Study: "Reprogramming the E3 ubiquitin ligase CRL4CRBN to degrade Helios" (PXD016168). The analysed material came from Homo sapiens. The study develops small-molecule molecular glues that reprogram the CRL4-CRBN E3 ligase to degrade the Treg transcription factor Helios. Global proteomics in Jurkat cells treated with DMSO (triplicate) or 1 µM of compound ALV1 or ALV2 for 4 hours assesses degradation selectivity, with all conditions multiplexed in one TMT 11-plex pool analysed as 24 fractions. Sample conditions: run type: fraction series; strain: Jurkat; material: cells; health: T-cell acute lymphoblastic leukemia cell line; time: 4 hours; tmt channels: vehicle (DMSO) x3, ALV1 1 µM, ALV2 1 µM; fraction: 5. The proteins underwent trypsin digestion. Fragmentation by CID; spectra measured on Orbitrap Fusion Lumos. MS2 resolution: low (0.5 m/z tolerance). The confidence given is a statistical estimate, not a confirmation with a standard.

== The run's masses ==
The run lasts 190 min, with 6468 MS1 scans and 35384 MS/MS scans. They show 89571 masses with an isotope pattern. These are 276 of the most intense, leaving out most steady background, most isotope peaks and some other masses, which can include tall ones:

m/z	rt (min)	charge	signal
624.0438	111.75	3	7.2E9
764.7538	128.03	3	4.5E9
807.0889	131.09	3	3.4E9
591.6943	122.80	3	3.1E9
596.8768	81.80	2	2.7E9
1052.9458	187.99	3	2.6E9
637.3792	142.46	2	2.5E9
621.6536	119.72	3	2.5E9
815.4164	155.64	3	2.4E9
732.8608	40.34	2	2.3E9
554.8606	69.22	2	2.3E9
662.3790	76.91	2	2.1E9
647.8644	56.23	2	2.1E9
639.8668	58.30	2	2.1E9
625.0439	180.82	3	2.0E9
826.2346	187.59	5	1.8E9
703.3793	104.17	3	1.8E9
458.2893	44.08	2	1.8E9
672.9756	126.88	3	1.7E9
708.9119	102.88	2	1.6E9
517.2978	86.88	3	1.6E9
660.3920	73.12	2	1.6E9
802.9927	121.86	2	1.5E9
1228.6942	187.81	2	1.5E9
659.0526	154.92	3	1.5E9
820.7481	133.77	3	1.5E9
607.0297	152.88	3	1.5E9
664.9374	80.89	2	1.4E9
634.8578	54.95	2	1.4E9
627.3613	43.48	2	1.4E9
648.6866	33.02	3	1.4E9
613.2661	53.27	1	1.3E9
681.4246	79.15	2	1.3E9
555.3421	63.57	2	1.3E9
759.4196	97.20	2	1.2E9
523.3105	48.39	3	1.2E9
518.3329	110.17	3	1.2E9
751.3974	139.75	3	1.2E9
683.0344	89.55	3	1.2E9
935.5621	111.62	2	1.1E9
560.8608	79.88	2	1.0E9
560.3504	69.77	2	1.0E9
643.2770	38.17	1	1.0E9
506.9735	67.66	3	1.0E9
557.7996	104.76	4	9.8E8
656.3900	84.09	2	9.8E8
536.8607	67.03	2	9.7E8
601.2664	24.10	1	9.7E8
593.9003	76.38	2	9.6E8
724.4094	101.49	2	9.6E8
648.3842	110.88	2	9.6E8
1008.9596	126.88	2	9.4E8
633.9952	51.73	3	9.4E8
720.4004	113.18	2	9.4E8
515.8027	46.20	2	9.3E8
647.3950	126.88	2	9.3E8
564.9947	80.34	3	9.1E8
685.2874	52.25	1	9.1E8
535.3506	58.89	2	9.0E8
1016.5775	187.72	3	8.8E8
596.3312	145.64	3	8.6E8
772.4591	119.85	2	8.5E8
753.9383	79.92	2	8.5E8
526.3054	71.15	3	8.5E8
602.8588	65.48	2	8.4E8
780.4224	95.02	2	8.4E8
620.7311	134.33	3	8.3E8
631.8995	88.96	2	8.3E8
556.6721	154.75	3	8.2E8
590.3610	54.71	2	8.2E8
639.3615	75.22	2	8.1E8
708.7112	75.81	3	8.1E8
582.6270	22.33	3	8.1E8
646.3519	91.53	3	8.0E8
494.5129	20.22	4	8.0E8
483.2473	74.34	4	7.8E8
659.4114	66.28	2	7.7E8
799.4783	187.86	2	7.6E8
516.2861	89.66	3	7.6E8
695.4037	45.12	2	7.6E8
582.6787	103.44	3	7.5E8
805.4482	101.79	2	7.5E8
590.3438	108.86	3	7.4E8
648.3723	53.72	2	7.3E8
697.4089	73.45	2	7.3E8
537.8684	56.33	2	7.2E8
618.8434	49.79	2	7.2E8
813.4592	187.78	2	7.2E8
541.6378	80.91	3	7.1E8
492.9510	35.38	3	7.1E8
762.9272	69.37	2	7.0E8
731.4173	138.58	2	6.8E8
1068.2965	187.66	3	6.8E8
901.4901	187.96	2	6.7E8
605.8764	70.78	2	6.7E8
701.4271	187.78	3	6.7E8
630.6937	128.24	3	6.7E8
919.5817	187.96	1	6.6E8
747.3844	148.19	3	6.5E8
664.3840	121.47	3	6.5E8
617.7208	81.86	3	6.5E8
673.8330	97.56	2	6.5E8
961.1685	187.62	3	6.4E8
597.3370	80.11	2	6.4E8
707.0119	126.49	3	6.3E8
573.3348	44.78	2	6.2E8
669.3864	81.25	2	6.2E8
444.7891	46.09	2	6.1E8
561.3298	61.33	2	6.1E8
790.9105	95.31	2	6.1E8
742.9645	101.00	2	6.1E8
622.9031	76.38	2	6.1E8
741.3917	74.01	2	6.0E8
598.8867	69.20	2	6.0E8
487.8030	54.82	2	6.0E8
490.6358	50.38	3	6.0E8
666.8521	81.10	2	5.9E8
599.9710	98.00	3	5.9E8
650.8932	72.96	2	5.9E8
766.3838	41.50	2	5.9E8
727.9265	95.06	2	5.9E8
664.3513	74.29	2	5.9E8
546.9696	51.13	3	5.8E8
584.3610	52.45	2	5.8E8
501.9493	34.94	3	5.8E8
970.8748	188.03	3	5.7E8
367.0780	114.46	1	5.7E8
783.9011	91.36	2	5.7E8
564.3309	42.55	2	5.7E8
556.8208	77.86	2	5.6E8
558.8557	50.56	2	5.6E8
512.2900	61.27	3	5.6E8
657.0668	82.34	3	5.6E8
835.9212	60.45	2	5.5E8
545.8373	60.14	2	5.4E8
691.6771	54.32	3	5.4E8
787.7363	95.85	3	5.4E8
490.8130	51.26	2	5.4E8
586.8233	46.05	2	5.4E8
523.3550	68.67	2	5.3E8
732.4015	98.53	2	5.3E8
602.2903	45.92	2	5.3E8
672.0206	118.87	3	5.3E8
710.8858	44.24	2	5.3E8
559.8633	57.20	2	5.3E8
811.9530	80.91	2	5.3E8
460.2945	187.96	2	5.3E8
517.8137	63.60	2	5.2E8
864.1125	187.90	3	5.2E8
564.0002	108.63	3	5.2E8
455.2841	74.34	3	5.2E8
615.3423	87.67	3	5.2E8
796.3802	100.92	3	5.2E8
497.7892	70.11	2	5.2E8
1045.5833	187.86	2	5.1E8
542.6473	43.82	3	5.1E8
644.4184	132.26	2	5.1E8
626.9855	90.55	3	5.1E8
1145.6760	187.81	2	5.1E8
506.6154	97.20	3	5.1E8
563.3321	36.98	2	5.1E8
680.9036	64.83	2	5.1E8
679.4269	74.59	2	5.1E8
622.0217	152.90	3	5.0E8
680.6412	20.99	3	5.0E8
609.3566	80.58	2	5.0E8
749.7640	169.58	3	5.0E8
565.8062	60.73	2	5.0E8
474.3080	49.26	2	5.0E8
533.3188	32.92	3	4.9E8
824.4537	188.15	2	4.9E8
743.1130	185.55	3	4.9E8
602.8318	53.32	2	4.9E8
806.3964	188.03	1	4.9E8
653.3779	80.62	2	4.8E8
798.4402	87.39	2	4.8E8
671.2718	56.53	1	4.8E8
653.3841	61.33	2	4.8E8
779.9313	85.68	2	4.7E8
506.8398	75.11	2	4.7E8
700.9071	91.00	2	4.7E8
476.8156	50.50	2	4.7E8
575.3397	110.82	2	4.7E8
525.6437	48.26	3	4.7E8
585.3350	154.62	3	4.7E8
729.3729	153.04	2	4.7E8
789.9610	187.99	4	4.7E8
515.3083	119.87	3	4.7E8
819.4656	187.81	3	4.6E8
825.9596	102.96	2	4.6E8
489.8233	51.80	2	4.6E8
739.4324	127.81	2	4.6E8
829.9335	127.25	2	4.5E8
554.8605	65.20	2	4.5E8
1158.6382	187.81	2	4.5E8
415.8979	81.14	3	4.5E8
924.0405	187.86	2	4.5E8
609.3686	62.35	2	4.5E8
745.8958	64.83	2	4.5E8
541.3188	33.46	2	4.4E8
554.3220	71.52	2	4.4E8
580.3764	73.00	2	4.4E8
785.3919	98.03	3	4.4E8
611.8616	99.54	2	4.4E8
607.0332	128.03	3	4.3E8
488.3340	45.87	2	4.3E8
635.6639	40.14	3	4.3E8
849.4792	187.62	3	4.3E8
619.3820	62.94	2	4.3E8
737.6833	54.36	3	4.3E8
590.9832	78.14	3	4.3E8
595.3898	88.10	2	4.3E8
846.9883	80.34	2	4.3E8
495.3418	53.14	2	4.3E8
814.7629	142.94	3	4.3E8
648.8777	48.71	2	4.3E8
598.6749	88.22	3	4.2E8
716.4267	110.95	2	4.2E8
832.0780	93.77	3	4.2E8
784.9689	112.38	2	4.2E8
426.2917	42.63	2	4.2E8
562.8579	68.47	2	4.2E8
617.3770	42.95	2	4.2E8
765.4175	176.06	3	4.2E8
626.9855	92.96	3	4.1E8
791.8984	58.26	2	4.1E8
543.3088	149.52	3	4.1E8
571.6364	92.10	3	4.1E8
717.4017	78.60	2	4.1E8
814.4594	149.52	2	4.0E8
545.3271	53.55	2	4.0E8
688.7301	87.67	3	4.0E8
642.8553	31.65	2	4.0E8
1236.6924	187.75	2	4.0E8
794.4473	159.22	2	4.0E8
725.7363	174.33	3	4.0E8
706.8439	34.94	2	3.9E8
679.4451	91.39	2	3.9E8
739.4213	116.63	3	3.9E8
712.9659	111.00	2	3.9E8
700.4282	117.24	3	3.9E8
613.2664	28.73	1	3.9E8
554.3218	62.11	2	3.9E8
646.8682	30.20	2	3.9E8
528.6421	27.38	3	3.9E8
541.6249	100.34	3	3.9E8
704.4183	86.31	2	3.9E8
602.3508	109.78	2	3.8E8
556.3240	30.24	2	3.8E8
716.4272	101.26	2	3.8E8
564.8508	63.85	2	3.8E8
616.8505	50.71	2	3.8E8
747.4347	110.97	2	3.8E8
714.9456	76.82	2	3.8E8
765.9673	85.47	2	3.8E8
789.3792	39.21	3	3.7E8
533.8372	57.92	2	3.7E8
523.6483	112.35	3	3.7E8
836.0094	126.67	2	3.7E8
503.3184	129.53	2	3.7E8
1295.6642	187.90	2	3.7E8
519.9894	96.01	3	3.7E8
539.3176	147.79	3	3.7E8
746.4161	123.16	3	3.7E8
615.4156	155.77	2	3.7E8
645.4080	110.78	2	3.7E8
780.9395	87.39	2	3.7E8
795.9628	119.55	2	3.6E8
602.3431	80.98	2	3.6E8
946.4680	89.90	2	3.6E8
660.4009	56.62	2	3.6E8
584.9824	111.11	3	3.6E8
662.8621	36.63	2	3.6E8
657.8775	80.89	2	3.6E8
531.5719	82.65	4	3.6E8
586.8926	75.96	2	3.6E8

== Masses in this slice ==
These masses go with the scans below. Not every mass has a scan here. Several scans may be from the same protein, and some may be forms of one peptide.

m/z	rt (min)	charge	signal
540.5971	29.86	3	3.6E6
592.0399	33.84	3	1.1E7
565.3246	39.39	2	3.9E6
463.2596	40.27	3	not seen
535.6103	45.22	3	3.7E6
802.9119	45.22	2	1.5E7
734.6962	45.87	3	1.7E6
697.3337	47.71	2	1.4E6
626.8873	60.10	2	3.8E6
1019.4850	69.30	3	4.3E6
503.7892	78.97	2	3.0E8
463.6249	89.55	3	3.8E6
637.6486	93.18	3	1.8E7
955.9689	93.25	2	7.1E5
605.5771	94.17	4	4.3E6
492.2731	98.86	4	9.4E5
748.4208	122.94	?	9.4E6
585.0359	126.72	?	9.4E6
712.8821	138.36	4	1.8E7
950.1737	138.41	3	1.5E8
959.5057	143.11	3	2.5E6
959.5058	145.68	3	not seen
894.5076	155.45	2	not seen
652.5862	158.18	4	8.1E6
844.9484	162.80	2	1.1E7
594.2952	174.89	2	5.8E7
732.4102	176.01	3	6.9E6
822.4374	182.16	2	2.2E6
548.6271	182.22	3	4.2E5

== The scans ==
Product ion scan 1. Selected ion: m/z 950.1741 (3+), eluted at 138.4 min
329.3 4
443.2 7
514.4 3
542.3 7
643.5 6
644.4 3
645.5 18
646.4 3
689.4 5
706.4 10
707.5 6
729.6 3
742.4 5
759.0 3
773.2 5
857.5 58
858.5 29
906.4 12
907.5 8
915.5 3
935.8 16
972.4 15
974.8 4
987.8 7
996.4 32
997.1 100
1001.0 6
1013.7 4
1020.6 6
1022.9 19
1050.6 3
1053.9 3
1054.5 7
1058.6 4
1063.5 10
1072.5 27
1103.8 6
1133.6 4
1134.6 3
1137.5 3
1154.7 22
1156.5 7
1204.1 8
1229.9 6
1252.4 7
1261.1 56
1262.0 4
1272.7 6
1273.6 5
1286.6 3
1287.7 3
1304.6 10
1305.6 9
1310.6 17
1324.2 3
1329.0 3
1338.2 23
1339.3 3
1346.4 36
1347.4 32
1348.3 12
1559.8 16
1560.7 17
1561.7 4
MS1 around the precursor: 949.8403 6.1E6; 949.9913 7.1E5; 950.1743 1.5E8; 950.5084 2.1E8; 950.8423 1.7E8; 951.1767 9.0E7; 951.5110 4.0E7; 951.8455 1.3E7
Annotation: 706.4: y6, 906.4: y8, 1304.6: y12, 1559.8: y15, 996.4: y18^2+, 1054.5: y19^2+, 1103.8: y20^2+, 1204.1: y22^2+, 1261.1: y23^2+, 329.3: b1, 443.2: b2, 542.3: b3, 643.5: b4, 742.4: b5, 857.5: b6, 1020.6: b7, 1133.6: b8, 645.5: b9^2+, 729.6: b11^2+, 972.4: b16^2+, 1022.9: b17^2+, 1072.5: b18^2+, 1338.2: b23^2+, 689.4: y6-17, 1286.6: y12-18, 1272.7: b9-17, 514.4: a3, 1063.5: b18-17^2+ or b18-18^2+, 644.4: b4 isotope, 707.5: y6 isotope, 1134.6: b8 isotope, 1273.6: b9-17 isotope, 1305.6: y12 isotope, 1560.7: y15 isotope
Peptide call: [TMT6plex]-VNVTVDYIRPASPATETVPAFSER (confident, 99%)
Protein: Staphylococcal nuclease domain-containing protein 1 (SND1, Q7KZF4)

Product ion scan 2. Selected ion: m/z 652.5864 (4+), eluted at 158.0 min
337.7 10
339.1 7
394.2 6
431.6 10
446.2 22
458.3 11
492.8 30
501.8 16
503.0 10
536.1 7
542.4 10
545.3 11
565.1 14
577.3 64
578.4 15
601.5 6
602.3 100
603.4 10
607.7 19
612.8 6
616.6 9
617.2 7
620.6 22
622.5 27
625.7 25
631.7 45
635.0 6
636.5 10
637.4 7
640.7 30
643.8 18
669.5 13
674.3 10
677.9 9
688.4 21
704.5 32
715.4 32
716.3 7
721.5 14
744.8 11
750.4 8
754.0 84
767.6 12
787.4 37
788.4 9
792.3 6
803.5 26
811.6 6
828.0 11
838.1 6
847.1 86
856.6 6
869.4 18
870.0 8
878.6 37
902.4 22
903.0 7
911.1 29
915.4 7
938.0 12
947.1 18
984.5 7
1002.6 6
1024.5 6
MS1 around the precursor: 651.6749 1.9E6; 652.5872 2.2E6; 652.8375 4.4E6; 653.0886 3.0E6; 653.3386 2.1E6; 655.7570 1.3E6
Annotation: 446.2: y4, 545.3: y5, 602.3: y6, 715.4: y7, 1024.5: y10, 704.5: y13^2+, 754.0: y14^2+, 803.5: y15^2+, 847.1: y16^2+, 911.1: y17^2+, 577.3: b3, 674.3: b4, 787.4: b5, 915.4: b6, 1002.6: b7, 792.3: b12^2+, 828.0: b13^2+, 878.6: b14^2+, 947.1: b15^2+, 631.7: b15^3+, 984.5: b7-18, 869.4: b14-18^2+, 938.0: b15-18^2+, 603.4: y6 isotope, 716.3: y7 isotope, 788.4: b5 isotope
Peptide call: [TMT6plex]-MSEPLQSVVDHMATHLGVSPSR (confident, 99%)
Protein: NFATC2-interacting protein (NFATC2IP, Q8NCF5)

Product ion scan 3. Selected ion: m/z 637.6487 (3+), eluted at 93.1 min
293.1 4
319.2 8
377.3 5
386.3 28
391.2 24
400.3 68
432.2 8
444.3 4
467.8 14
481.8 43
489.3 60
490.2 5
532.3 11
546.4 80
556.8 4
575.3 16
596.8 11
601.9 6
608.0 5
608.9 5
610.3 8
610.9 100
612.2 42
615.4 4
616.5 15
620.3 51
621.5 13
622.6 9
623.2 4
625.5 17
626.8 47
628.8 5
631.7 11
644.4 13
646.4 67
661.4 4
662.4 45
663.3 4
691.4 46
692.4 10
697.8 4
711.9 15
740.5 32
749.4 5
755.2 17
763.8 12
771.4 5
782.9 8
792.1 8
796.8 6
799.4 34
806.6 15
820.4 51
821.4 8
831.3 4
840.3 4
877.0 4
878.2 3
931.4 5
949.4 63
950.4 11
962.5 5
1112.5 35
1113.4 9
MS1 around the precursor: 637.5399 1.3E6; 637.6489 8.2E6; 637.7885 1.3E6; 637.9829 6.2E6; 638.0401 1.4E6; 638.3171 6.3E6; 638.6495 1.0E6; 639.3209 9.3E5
Annotation: 319.2: y3, 432.2: y4, 489.3: y5, 620.3: y6, 691.4: y7, 820.4: y8, 949.4: y9, 1112.5: y10, 556.8: y10^2+, 625.5: y11^2+, 444.3: b2, 575.3: b3, 662.4: b4, 799.4: b5, 400.3: b5^2+, 962.5: b6, 481.8: b6^2+, 546.4: b7^2+, 610.9: b8^2+, 646.4: b9^2+, 711.9: b10^2+, 740.5: b11^2+, 796.8: b12^2+, 840.3: b13^2+, 931.4: y9-18, 616.5: y11-18^2+, 644.4: b4-18, 601.9: b8-18^2+, 831.3: b13-18^2+, 771.4: a5, 631.7: prec-18^3+, 490.2: y5 isotope, 663.3: b4 isotope, 692.4: y7 isotope, 821.4: y8 isotope, 950.4: y9 isotope, 1113.4: y10 isotope
Peptide call: [TMT6plex]-TLMSHYEEAMGLSGR (confident, 99%)
Protein: NFATC2-interacting protein (NFATC2IP, Q8NCF5)

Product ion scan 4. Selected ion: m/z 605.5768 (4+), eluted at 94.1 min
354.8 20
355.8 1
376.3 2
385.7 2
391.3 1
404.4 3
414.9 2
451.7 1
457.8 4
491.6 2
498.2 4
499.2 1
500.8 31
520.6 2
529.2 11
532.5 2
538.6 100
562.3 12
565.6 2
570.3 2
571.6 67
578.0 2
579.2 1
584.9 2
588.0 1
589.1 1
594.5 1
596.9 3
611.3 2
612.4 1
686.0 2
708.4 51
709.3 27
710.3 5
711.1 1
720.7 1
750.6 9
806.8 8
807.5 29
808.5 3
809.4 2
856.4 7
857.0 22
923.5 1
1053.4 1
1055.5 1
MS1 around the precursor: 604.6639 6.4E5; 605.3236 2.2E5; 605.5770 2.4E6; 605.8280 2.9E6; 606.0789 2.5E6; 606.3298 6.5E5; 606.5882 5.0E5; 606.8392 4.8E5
Annotation: 498.2: y3, 708.4: y5, 354.8: y5^2+, 807.5: y6, 404.4: y6^2+, 457.8: b8^3+, 750.6: b9^2+, 500.8: b9^3+, 806.8: b10^2+, 538.6: b10^3+, 856.4: b11^2+, 571.6: b11^3+, 499.2: y3 isotope, 709.3: y5 isotope, 808.5: y6 isotope
Peptide call: [TMT6plex]-AK[TMT6plex]PFHDSEELVPLC[Carbamidomethyl]YR (confident, 99%)
Protein: Intraflagellar transport protein 122 homolog (IFT122, Q9HBG6)

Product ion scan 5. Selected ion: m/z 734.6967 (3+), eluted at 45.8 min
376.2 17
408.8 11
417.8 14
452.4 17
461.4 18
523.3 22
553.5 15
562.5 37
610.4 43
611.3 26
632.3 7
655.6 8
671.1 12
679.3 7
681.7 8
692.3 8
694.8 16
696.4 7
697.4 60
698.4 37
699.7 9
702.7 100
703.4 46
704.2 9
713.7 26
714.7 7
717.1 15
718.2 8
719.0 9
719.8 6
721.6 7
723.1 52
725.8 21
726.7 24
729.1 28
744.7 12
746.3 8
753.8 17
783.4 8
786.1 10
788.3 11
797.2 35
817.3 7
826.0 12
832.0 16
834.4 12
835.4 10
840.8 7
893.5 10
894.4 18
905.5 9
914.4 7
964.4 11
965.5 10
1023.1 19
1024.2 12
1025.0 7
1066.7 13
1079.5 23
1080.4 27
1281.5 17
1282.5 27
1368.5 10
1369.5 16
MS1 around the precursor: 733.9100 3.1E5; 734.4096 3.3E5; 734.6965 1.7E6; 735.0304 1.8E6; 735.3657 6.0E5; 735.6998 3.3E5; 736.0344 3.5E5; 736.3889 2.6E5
Annotation: 376.2: y1, 523.3: y2, 610.4: y3, 697.4: y4, 834.4: y5, 417.8: y5^2+, 461.4: y6^2+, 562.5: y8^2+, 655.6: y10^2+, 786.1: y13^2+, 632.3: b4, 746.3: b6, 893.5: b7, 964.4: b8, 1079.5: b9, 1281.5: b11, 1368.5: b12, 753.8: b13^2+, 797.2: b14^2+, 840.8: b15^2+, 679.3: y4-18, 817.3: y5-17
Peptide call: [TMT6plex]-SVSEGGFADSDSHSSFK[TMT6plex] (confident, 99%)
Protein: Histone-lysine N-methyltransferase SETDB1 (SETDB1, Q15047)

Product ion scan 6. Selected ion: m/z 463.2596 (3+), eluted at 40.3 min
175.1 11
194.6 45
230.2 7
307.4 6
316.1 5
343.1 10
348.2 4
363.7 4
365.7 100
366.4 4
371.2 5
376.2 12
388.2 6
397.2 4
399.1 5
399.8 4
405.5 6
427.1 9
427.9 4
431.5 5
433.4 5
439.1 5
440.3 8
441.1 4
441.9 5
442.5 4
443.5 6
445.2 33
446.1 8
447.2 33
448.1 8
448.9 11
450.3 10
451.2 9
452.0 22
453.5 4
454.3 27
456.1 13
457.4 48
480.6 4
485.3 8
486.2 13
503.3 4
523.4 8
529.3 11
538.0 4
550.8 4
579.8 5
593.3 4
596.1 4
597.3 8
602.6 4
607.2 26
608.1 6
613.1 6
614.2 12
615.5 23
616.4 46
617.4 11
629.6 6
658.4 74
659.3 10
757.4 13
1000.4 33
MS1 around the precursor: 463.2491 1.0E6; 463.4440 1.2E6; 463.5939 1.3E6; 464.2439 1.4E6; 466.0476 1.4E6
Annotation: 175.1: y1, 388.2: y3, 194.6: y3^2+, 503.3: y4, 316.1: y5^2+, 365.7: y6^2+, 523.4: y8^2+, 343.1: b1, 658.4: b3, 757.4: b4, 1000.4: b6, 607.2: b8^2+, 486.2: y4-17, 614.2: y5-17, 529.3: b2 or b7^2+, 457.4: prec-18^3+, 659.3: b3 isotope
Peptide call: [TMT6plex]-LWEVQDGRR (confident, 99%)
Protein: UMP-CMP kinase 2, mitochondrial (CMPK2, Q5EBM0)

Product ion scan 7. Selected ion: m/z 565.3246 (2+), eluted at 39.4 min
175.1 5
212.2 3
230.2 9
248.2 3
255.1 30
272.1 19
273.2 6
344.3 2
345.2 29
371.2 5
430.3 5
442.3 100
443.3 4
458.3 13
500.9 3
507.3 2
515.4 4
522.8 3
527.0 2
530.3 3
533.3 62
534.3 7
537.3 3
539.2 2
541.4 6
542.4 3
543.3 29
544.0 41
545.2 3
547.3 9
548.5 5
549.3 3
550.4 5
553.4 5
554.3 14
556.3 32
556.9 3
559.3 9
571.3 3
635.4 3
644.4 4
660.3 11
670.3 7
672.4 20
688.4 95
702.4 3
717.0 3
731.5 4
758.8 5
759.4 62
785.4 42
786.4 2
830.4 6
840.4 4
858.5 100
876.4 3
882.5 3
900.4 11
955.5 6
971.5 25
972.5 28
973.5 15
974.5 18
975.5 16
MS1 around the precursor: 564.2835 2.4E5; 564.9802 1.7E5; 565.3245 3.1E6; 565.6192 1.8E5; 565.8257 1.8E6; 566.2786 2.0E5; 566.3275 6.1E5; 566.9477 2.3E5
Annotation: 175.1: y1, 272.1: y2, 371.2: y3, 442.3: y4, 571.3: y5, 672.4: y6, 785.4: y7, 345.2: b1, 458.3: b2, 559.3: b3, 688.4: b4, 759.4: b5, 858.5: b6, 955.5: b7, 255.1: y2-17, 554.3: y5-17, 541.4: b3-18, 670.3: b4-18, 840.4: b6-18, 430.3: a2, 556.3: prec-18^2+, 443.3: y4 isotope, 542.4: b3-18 isotope, 786.4: y7 isotope
Peptide call: [TMT6plex]-DLTEAVPR (confident, 99%)
Protein: Myotubularin (MTM1, Q13496)

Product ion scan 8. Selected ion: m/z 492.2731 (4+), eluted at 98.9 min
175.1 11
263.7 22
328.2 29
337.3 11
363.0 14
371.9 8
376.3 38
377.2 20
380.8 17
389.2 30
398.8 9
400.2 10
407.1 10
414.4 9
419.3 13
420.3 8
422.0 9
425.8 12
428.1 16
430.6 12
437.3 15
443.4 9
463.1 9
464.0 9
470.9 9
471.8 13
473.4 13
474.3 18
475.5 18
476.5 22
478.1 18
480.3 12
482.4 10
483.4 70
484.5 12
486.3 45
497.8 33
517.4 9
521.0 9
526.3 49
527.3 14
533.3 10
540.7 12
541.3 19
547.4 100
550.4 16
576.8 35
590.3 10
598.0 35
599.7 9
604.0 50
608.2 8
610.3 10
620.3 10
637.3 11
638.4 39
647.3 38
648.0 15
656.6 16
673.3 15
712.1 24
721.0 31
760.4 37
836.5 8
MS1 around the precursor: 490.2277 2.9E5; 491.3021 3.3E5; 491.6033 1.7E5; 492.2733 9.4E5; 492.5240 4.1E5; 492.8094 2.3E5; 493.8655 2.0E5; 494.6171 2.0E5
Annotation: 175.1: y1, 389.2: y3, 526.3: y4, 673.3: y5, 760.4: y6, 437.3: y7^2+, 656.6: y11^2+, 483.4: b2, 497.8: b7^2+, 547.4: b8^2+, 604.0: b9^2+, 647.3: b10^2+, 721.0: b11^2+, 598.0: b14^3+, 371.9: y6-18^2+, 638.4: b4-17 or b10-18^2+, 484.5: b2 isotope, 527.3: y4 isotope
Peptide call: [TMT6plex]-RPGDLPEVLSFHVDR (confident, 99%)
Protein: Golgi-associated kinase 1A (GASK1A, Q9UFP1)

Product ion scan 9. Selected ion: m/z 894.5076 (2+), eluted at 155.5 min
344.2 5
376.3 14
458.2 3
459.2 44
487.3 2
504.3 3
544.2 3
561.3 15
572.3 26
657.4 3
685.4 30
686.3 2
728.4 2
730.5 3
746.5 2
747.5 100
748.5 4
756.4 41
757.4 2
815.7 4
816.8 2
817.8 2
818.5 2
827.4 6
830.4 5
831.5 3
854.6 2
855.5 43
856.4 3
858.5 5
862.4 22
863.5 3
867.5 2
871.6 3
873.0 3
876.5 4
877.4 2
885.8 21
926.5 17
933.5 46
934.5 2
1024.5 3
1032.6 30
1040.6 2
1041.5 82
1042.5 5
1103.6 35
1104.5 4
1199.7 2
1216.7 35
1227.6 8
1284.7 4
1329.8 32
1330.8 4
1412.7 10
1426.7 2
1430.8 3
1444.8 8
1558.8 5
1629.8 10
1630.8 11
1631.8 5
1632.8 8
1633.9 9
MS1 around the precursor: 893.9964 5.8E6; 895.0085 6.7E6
Annotation: 376.3: y1, 504.3: y2, 561.3: y3, 747.5: y4, 862.4: y5, 933.5: y6, 1032.6: y7, 1103.6: y8, 1216.7: y9, 1329.8: y10, 1444.8: y11, 344.2: b1, 459.2: b2, 572.3: b3, 685.4: b4, 756.4: b5, 855.5: b6, 926.5: b7, 1041.5: b8, 1227.6: b9, 1284.7: b10, 1412.7: b11, 487.3: y2-17, 730.5: y4-17, 458.2: y6-18^2+, 1024.5: b8-17, 657.4: a4, 728.4: a5, 885.8: prec-18^2+, 686.3: b4 isotope, 748.5: y4 isotope, 757.4: b5 isotope, 856.4: b6 isotope, 863.5: y5 isotope, 934.5: y6 isotope, 1042.5: b8 isotope, 1104.5: y8 isotope, 1330.8: y10 isotope
Peptide call: [TMT6plex]-NDILAVADWGQK[TMT6plex] (confident, 99%)
Protein: Intraflagellar transport protein 122 homolog (IFT122, Q9HBG6)

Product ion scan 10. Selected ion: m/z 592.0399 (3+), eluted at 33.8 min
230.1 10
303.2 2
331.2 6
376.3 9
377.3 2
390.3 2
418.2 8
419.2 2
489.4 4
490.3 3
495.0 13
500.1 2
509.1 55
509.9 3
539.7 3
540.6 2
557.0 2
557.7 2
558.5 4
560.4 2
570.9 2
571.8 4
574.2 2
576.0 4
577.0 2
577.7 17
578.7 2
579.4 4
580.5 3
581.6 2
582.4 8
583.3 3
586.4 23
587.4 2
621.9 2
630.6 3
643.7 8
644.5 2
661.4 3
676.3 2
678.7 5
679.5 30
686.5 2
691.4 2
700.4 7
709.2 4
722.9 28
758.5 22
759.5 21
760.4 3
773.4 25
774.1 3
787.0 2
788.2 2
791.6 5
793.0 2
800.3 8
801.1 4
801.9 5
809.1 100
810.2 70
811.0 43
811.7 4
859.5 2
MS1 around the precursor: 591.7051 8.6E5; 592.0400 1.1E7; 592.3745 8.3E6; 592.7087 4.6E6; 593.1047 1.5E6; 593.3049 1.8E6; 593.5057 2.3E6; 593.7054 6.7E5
Annotation: 376.3: y1, 489.4: y2, 661.4: y4, 758.5: y5, 558.5: y6^2+, 630.6: y8^2+, 722.9: y10^2+, 331.2: b1, 418.2: b2, 509.1: b6^2+, 643.7: b9^2+, 390.3: a2, 377.3: y1 isotope, 419.2: b2 isotope
Peptide call: [TMT6plex]-TSPSGK[TMT6plex]PATLK[TMT6plex] (confident, 99%)
Protein: DNA repair nuclease/redox regulator APEX1 (APEX1, P27695)

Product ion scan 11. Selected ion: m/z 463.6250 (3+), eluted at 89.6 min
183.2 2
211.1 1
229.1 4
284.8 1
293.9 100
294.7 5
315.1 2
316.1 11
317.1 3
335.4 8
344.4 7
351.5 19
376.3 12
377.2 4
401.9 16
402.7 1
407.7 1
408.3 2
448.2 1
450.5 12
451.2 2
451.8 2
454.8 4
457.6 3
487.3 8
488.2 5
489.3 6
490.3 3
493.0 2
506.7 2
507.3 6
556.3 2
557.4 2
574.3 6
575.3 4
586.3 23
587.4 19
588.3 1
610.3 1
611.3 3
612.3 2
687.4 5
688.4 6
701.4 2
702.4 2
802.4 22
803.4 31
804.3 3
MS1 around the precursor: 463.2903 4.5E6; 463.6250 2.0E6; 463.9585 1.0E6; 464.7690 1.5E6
Annotation: 376.3: y1, 489.3: y2, 586.3: y3, 293.9: y3^2+, 701.4: y4, 351.5: y4^2+, 688.4: b4, 803.4: b5, 450.5: b6^2+, 507.3: b7^2+, 804.3: b5 isotope
Peptide call: [TMT6plex]-LLTMDPIK[TMT6plex] (confident, 98%)
Protein: Cyclin-dependent kinase 8 (CDK8, P49336)

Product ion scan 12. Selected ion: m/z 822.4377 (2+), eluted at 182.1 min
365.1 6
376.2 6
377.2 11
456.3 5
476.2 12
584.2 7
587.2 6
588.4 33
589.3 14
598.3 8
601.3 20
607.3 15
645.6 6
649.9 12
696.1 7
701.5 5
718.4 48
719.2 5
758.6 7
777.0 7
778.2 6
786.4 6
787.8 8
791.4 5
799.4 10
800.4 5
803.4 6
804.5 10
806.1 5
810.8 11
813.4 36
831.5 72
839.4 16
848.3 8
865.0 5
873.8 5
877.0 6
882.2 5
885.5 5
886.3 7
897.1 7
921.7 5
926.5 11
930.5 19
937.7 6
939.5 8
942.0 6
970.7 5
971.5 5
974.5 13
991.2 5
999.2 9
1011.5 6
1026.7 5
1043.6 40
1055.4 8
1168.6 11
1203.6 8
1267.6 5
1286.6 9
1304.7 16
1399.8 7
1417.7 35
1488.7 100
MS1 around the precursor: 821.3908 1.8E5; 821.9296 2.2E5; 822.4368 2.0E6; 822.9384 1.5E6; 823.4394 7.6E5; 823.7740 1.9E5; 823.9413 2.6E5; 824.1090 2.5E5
Annotation: 601.3: y5, 926.5: y8, 1055.4: y9, 1168.6: y10, 1267.6: y11, 377.2: b1, 476.2: b2, 589.3: b3, 718.4: b4, 831.5: b5, 1043.6: b7, 1203.6: b8, 1304.7: b9, 1417.7: b10, 1488.7: b11, 584.2: y5-17, 1286.6: b9-18, 1399.8: b10-18, 719.2: b4 isotope
Peptide call: [TMT6plex]-FVLELPDC[Carbamidomethyl]TLAH (confident, 99%)
Protein: UMP-CMP kinase 2, mitochondrial (CMPK2, Q5EBM0)

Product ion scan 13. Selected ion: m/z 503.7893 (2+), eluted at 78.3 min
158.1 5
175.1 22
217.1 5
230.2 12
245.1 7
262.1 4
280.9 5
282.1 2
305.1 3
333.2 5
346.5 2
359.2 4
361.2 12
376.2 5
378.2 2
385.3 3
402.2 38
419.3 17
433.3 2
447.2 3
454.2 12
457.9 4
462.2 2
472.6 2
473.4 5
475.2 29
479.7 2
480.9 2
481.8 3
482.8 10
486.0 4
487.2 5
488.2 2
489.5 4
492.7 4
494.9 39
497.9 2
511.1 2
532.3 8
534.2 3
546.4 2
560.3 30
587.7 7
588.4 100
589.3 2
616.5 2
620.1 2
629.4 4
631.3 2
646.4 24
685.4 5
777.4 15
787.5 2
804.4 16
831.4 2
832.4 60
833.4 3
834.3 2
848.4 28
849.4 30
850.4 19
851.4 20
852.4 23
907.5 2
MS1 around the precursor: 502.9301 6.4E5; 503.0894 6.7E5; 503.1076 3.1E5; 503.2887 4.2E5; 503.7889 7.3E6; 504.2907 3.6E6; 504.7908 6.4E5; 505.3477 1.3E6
Annotation: 175.1: y1, 419.3: y3, 646.4: y6, 361.2: b1, 588.4: b4, 832.4: b6, 158.1: y1-17, 402.2: y3-17, 629.4: y6-17, 333.2: a1, 560.3: a4, 804.4: a6, 494.9: prec-18^2+, 833.4: b6 isotope
Peptide call: [TMT6plex]-MGAVFPR (possible, 45%) or [TMT6plex]-MGAVPFR (unlikely, 35%)
These differ by one swap of neighbours.
Protein: Serine/threonine-protein kinase MRCK gamma (CDC42BPG, Q6DT37), if the peptide is right

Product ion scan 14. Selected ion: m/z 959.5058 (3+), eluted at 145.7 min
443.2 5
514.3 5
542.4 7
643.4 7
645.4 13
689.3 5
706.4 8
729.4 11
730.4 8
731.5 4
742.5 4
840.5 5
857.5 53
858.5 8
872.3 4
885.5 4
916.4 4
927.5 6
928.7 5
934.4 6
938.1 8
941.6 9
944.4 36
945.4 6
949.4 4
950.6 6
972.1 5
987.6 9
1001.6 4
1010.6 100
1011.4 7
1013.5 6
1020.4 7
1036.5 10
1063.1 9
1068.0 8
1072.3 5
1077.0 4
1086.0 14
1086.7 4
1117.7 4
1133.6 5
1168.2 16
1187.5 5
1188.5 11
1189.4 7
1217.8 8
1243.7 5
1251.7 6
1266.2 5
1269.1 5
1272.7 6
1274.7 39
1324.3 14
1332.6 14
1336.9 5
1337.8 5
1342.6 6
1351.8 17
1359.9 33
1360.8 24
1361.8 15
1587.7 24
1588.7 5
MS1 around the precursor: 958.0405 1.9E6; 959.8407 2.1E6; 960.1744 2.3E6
Against scan 1, the neutral mass is about 28.00 Da heavier. The peaks in common include that scan's b5, b6, b7, b8, b9^2+, b11^2+, b16^2+ and y6. Moved by the same mass, divided by the ion's charge: that scan's b17^2+ to 1036.5, b18^2+ to 1086.0, b23^2+ to 1351.8, y8 to 934.4, y12 to 1332.6.
Annotation: 706.4: y6, 934.4: y8, 1332.6: y12, 1587.7: y15, 872.3: y16^2+, 1010.6: y18^2+, 1068.0: y19^2+, 1117.7: y20^2+, 1168.2: y21^2+, 1217.8: y22^2+, 1274.7: y23^2+, 443.2: b2, 542.4: b3, 643.4: b4, 742.5: b5, 857.5: b6, 1020.4: b7, 1133.6: b8, 645.4: b9^2+, 729.4: b11^2+, 972.1: b16^2+, 1036.5: b17^2+, 1086.0: b18^2+, 1243.7: b21^2+, 1351.8: b23^2+, 689.3: y6-17, 916.4: y8-18, 1001.6: y18-18^2+, 840.5: b6-17, 1272.7: b9-17, 1077.0: b18-18^2+, 514.3: a3, 858.5: b6 isotope, 1588.7: y15 isotope
Peptide call: [TMT6plex]-VNVTVDYIRPASPATET[Formyl]VPAFSER (probable, 90%)
Protein: Staphylococcal nuclease domain-containing protein 1 (SND1, Q7KZF4)

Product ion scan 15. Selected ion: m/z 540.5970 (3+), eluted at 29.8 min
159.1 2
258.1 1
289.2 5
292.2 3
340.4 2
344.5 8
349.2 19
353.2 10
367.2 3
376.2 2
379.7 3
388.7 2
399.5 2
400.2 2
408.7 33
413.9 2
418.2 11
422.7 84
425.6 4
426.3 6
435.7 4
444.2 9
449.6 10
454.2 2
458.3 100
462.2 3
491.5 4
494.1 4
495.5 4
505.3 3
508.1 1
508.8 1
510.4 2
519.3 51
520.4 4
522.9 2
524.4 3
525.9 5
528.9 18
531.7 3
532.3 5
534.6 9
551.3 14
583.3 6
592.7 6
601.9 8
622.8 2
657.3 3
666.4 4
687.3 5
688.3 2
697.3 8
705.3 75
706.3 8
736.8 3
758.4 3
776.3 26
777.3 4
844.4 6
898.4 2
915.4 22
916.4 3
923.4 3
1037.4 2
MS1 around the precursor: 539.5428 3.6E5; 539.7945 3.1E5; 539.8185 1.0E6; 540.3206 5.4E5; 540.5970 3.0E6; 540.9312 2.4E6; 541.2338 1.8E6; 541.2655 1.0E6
Annotation: 289.2: y2, 418.2: y3, 705.3: y5, 353.2: y5^2+, 776.3: y6, 388.7: y6^2+, 923.4: y7, 462.2: y7^2+, 1037.4: y8, 367.2: b1, 454.2: b2, 583.3: b3, 292.2: b3^2+, 697.3: b4, 349.2: b4^2+, 844.4: b5, 422.7: b5^2+, 915.4: b6, 458.3: b6^2+, 551.3: b7^2+, 601.9: b8^2+, 666.4: b9^2+, 687.3: y5-18, 758.4: y6-18, 657.3: b9-18^2+, 426.3: a2, 344.5: y5-18^2+ or y5-17^2+, 449.6: b6-18^2+ or b6-17^2+, 519.3: y4 or y8^2+, 534.6: prec-18^3+, 159.1: W immonium, 688.3: y5-18 isotope, 706.3: y5 isotope, 777.3: y6 isotope, 916.4: b6 isotope
Peptide call: [TMT6plex]-HSENFAWTENR (confident, 99%)
Protein: Vasculin (GPBP1, Q86WP2)

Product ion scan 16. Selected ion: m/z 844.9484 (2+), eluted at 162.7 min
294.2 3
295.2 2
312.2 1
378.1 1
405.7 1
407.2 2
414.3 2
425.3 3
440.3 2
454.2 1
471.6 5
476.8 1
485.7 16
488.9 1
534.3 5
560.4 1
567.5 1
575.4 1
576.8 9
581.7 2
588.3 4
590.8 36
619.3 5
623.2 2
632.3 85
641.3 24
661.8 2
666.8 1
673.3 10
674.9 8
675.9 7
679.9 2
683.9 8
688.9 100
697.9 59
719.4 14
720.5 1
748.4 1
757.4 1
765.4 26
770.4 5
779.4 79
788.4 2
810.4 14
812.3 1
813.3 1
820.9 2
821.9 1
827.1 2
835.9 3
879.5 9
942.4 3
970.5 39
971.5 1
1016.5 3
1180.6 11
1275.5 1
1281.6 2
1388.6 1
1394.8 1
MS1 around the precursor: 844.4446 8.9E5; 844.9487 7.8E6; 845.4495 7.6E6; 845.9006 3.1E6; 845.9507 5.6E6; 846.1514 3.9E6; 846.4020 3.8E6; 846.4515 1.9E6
Annotation: 719.4: y6, 879.5: y7, 1016.5: y8, 414.3: b2, 673.3: b5, 810.4: b6, 970.5: b7, 485.7: b7^2+, 534.3: b8^2+, 1180.6: b9, 590.8: b9^2+, 641.3: b10^2+, 697.9: b11^2+, 779.4: b12^2+, 632.3: b10-18^2+, 688.9: b11-18^2+, 942.4: a7, 835.9: prec-18^2+, 720.5: y6 isotope, 971.5: b7 isotope
Peptide call: [TMT6plex]-ALGSDHC[Carbamidomethyl]PITLYL (confident, 99%)
Protein: DNA repair nuclease/redox regulator APEX1 (APEX1, P27695)

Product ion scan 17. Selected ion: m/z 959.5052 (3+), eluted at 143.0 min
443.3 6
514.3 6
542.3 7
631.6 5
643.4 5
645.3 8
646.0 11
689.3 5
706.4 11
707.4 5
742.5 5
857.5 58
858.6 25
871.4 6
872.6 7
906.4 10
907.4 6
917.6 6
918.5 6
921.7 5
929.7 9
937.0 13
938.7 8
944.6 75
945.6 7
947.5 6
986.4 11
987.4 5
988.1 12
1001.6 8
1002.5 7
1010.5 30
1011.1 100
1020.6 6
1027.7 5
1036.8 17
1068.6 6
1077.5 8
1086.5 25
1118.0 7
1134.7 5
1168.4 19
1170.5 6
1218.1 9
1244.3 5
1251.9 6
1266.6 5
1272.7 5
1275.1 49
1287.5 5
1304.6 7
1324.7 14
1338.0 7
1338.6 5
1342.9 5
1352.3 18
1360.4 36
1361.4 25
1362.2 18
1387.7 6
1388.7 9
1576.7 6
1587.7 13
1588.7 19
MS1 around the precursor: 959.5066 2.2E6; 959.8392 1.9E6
The same precursor as scan 14, but 3 min earlier. A modification may sit on another residue here, which would move the fragments between the two sites. Shared peaks include scan 14's b18^2+, y6, y15, y16^2+, y18^2+, y21^2+, y22^2+ and y23^2+.
Annotation: 706.4: y6, 906.4: y8, 1304.6: y12, 1587.7: y15, 872.6: y16^2+, 1010.5: y18^2+, 1168.4: y21^2+, 1218.1: y22^2+, 1275.1: y23^2+, 443.3: b2, 542.3: b3, 643.4: b4, 742.5: b5, 857.5: b6, 1020.6: b7, 645.3: b9^2+, 921.7: b15^2+, 986.4: b16^2+, 1036.8: b17^2+, 1086.5: b18^2+, 1134.7: b19^2+, 689.3: y6-17, 1001.6: y18-18^2+, 1272.7: b9-17, 1027.7: b17-18^2+, 514.3: a3, 1077.5: b18-18^2+ or b18-17^2+, 707.4: y6 isotope, 858.6: b6 isotope, 907.4: y8 isotope
Peptide call: [TMT6plex]-VNVTVDYIRPAS[Formyl]PATETVPAFSER (likely, 80%)
Protein: Staphylococcal nuclease domain-containing protein 1 (SND1, Q7KZF4), if the peptide is right

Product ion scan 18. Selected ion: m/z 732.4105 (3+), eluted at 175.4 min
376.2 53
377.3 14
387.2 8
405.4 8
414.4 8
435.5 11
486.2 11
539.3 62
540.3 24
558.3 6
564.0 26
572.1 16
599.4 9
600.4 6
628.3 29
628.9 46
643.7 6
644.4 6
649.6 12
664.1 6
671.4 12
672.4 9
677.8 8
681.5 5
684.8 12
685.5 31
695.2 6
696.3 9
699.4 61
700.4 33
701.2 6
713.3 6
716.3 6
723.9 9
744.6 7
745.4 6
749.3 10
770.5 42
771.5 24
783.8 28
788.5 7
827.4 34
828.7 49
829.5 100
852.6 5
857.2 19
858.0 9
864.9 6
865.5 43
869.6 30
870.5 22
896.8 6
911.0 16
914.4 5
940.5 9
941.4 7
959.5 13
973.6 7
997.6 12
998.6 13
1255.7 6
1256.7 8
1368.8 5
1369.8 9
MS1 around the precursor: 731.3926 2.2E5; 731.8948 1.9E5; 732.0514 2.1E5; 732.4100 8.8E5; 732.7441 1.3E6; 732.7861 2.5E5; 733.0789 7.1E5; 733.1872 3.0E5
Annotation: 376.2: y1, 539.3: y2, 699.4: y3, 827.4: y4, 414.4: y4^2+, 940.5: y5, 664.1: y8^2+, 713.3: y9^2+, 558.3: b3, 671.4: b4, 770.5: b5, 869.6: b6, 435.5: b6^2+, 997.6: b7, 564.0: b8^2+, 1255.7: b9, 628.3: b9^2+, 1368.8: b10, 684.8: b10^2+, 749.3: b11^2+, 828.7: b12^2+, 852.6: b6-17, 377.3: y1 isotope, 700.4: y3 isotope, 771.5: b5 isotope
Peptide call: [TMT6plex]-SQLLVVQEELQC[Carbamidomethyl]YK[TMT6plex] (confident, 99%)
Protein: RILP-like protein 2 (RILPL2, Q969X0)

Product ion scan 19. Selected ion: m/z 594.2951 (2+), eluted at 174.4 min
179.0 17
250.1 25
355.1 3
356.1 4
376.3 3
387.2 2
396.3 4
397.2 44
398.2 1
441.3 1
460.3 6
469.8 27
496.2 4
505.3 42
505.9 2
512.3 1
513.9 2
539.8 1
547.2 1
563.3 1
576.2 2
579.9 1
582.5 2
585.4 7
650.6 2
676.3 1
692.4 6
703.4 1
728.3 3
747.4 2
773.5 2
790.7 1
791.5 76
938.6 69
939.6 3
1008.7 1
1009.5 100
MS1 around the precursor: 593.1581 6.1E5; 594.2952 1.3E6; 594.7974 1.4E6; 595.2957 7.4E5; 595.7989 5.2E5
Annotation: nothing assigned
Peptide call: no reliable match

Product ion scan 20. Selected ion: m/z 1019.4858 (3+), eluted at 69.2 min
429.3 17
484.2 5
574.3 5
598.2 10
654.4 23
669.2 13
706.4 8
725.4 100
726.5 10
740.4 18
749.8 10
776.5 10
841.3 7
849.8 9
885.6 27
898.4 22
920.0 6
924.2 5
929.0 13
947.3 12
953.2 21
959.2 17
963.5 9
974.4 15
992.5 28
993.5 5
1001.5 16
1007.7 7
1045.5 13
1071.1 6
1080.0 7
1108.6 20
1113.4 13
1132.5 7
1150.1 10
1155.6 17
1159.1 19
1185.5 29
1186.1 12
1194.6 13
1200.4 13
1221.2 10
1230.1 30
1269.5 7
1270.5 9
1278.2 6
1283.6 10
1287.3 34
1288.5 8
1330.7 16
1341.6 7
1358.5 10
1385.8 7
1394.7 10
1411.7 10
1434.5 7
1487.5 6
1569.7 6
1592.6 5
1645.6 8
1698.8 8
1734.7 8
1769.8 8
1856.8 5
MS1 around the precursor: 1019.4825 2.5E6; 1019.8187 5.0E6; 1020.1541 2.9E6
Annotation: 484.2: y4, 598.2: y5, 669.2: y6, 740.4: y7, 841.3: y8, 898.4: y9, 1113.4: y11, 1200.4: y12, 1358.5: y14, 1487.5: y15, 1645.6: y17, 429.3: b2, 654.4: b5, 725.4: b6, 992.5: b9, 1155.6: b10, 1283.6: b11, 1411.7: b12, 706.4: b12^2+, 749.8: b13^2+, 1569.7: b14, 1698.8: b15, 849.8: b15^2+, 1769.8: b16, 885.6: b16^2+, 1856.8: b17, 929.0: b17^2+, 1080.0: b20^2+, 1108.6: b21^2+, 1159.1: b22^2+, 1194.6: b23^2+, 1230.1: b24^2+, 1287.3: b25^2+, 1330.7: b26^2+, 1269.5: y13-18, 1270.5: y13-17, 1341.6: y14-17, 776.5: b14-18^2+, 920.0: b17-18^2+, 963.5: b18-18^2+, 1071.1: b20-18^2+, 1150.1: b22-18^2+, 1185.5: b23-18^2+, 1221.2: b24-18^2+, 1278.2: b25-18^2+, 1385.8: b27-18^2+, 1394.7: b27^2+ or b12-17, 726.5: b6 isotope, 993.5: b9 isotope
Peptide call: [TMT6plex]-AQPGAAPGIYQQSAEASSSQGTAANSQSY (confident, 99%)
Protein: RNA-binding protein 10 (RBM10, P98175)

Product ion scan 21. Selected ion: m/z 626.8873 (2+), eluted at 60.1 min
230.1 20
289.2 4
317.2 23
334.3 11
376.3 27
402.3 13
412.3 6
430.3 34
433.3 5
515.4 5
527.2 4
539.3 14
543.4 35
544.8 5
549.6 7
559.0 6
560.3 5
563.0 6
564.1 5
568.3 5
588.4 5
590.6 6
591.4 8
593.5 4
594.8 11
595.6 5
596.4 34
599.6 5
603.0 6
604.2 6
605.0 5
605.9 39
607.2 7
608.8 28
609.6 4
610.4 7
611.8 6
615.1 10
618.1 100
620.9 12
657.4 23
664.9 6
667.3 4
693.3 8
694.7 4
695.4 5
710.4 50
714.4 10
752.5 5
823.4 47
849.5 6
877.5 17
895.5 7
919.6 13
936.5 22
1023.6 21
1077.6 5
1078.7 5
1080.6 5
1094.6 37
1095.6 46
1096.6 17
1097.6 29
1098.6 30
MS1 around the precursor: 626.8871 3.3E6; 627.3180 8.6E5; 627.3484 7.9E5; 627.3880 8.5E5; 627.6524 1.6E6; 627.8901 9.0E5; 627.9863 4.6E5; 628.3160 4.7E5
Annotation: 376.3: y1, 539.3: y2, 596.4: y3, 710.4: y4, 823.4: y5, 430.3: b2, 543.4: b3, 657.4: b4, 714.4: b5, 877.5: b6, 693.3: y4-17, 402.3: a2, 515.4: a3, 849.5: a6, 618.1: prec-18^2+
Peptide call: [TMT6plex]-LSINGYK[TMT6plex] (unlikely, 20%) or [TMT6plex]-LISNGYK[TMT6plex] (unlikely, 5%)
These differ by one swap of neighbours.

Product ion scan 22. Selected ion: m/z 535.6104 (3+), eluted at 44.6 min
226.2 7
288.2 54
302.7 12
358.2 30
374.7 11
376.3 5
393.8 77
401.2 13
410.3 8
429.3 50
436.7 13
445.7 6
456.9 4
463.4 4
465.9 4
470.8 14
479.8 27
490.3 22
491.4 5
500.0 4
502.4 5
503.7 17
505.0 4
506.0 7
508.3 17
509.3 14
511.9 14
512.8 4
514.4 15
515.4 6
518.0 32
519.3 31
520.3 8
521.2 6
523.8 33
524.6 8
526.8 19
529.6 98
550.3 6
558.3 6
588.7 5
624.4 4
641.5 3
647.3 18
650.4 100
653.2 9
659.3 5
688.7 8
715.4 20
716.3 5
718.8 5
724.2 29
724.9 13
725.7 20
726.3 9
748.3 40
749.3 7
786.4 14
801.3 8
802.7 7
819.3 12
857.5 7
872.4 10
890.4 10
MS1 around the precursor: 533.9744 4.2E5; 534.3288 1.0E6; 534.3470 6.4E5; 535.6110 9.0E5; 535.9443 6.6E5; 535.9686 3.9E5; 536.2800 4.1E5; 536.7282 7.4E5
Annotation: 288.2: y2, 647.3: y5, 748.3: y6, 374.7: y6^2+, 819.3: y7, 410.3: y7^2+, 890.4: y8, 445.7: y8^2+, 558.3: y10^2+, 490.3: b2, 715.4: b4, 786.4: b5, 393.8: b5^2+, 857.5: b6, 429.3: b6^2+, 479.8: b7^2+, 659.3: b10^2+, 801.3: y7-18, 401.2: y7-18^2+, 872.4: y8-18, 436.7: y8-18^2+, 470.8: b7-18^2+, 650.4: b10-18^2+, 529.6: prec-18^3+, 491.4: b2 isotope, 716.3: b4 isotope, 749.3: y6 isotope
Peptide call: [TMT6plex]-M[Oxidation]LPQAATEDDIR (confident, 99%)
Protein: RNA-binding protein 10 (RBM10, P98175)

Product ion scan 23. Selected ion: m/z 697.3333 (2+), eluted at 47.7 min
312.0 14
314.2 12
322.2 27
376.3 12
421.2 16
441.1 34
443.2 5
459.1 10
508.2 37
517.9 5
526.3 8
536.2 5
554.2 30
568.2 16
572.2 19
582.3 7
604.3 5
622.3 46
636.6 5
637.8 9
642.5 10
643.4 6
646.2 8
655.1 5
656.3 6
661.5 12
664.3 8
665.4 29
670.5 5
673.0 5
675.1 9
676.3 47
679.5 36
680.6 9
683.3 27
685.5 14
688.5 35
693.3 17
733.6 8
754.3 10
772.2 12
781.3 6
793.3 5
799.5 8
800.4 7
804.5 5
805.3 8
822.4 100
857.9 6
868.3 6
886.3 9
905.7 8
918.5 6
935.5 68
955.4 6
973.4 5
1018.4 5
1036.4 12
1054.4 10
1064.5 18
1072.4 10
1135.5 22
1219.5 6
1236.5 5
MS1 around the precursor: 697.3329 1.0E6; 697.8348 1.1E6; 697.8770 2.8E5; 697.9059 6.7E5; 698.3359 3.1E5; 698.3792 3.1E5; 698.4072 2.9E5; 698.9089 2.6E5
Annotation: 322.2: y2, 421.2: y3, 508.2: y4, 622.3: y5, 693.3: y6, 822.4: y7, 935.5: y8, 1064.5: y9, 1135.5: y10, 568.2: y10^2+, 459.1: b4, 572.2: b5, 772.2: b7, 886.3: b8, 973.4: b9, 1072.4: b10, 1219.5: b11, 604.3: y5-18, 676.3: y6-17, 804.5: y7-18, 805.3: y7-17, 918.5: y8-17, 312.0: b3-18, 441.1: b4-18, 554.2: b5-18, 683.3: b6-18, 754.3: b7-18, 868.3: b8-18, 955.4: b9-18, 1054.4: b10-18, 688.5: prec-18^2+
Peptide call: EEAELEANSVFR (confident, 99%)
Protein: UMP-CMP kinase 2, mitochondrial (CMPK2, Q5EBM0)

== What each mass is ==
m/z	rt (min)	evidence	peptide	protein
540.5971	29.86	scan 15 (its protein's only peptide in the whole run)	[TMT6plex]-HSENFAWTENR	GPBP1 (rests on one peptide)
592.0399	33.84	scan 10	[TMT6plex]-TSPSGK[TMT6plex]PATLK[TMT6plex]	APEX1
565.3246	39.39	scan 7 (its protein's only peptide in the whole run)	[TMT6plex]-DLTEAVPR	MTM1 (rests on one peptide)
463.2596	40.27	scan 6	[TMT6plex]-LWEVQDGRR	CMPK2
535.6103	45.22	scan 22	[TMT6plex]-M[Oxidation]LPQAATEDDIR	RBM10
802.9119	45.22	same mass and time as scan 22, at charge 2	[TMT6plex]-M[Oxidation]LPQAATEDDIR	RBM10
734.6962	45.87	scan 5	[TMT6plex]-SVSEGGFADSDSHSSFK[TMT6plex]	SETDB1
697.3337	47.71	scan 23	EEAELEANSVFR	CMPK2
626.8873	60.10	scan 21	[TMT6plex]-LSINGYK[TMT6plex] (only a guess)	-
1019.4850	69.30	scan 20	[TMT6plex]-AQPGAAPGIYQQSAEASSSQGTAANSQSY	RBM10
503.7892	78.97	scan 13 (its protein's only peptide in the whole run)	[TMT6plex]-MGAVFPR (only a guess)	CDC42BPG, if the peptide is right (rests on one peptide)
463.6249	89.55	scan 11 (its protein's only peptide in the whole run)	[TMT6plex]-LLTMDPIK[TMT6plex]	CDK8 (rests on one peptide)
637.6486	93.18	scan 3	[TMT6plex]-TLMSHYEEAMGLSGR	NFATC2IP
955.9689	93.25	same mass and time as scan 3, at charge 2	[TMT6plex]-TLMSHYEEAMGLSGR	NFATC2IP
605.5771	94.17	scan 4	[TMT6plex]-AK[TMT6plex]PFHDSEELVPLC[Carbamidomethyl]YR	IFT122
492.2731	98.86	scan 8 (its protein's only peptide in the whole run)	[TMT6plex]-RPGDLPEVLSFHVDR	GASK1A (rests on one peptide)
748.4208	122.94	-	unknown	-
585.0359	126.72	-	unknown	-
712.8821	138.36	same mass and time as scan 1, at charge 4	[TMT6plex]-VNVTVDYIRPASPATETVPAFSER	SND1
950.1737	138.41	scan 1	[TMT6plex]-VNVTVDYIRPASPATETVPAFSER	SND1
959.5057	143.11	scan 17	[TMT6plex]-VNVTVDYIRPAS[Formyl]PATETVPAFSER (uncertain)	SND1, if the peptide is right
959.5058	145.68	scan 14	[TMT6plex]-VNVTVDYIRPASPATET[Formyl]VPAFSER	SND1
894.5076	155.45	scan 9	[TMT6plex]-NDILAVADWGQK[TMT6plex]	IFT122
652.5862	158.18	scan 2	[TMT6plex]-MSEPLQSVVDHMATHLGVSPSR	NFATC2IP
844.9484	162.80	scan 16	[TMT6plex]-ALGSDHC[Carbamidomethyl]PITLYL	APEX1
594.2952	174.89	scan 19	unknown	-
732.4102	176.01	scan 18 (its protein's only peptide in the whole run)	[TMT6plex]-SQLLVVQEELQC[Carbamidomethyl]YK[TMT6plex]	RILPL2 (rests on one peptide)
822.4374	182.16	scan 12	[TMT6plex]-FVLELPDC[Carbamidomethyl]TLAH	CMPK2
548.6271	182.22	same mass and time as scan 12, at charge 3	[TMT6plex]-FVLELPDC[Carbamidomethyl]TLAH	CMPK2

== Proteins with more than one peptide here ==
- Scans 2 and 3: 2 peptides of NFATC2-interacting protein (NFATC2IP, Q8NCF5). These scans cover residues 282-303 and 373-387 of its 419 residues.
- Scans 4 and 9: 2 peptides of Intraflagellar transport protein 122 homolog (IFT122, Q9HBG6). These scans cover residues 251-262 and 1044-1059 of its 1241 residues.
- Scans 6, 12 and 23: 3 peptides of UMP-CMP kinase 2, mitochondrial (CMPK2, Q5EBM0). These scans cover residues 33-44, 176-184 and 396-407 of its 449 residues.
- Scans 10 and 16: 2 peptides of DNA repair nuclease/redox regulator APEX1 (APEX1, P27695). These scans cover residues 53-63 and 304-316 of its 318 residues.
- Scans 20 and 22: 2 peptides of RNA-binding protein 10 (RBM10, P98175). These scans cover residues 135-146 and 499-527 of its 930 residues.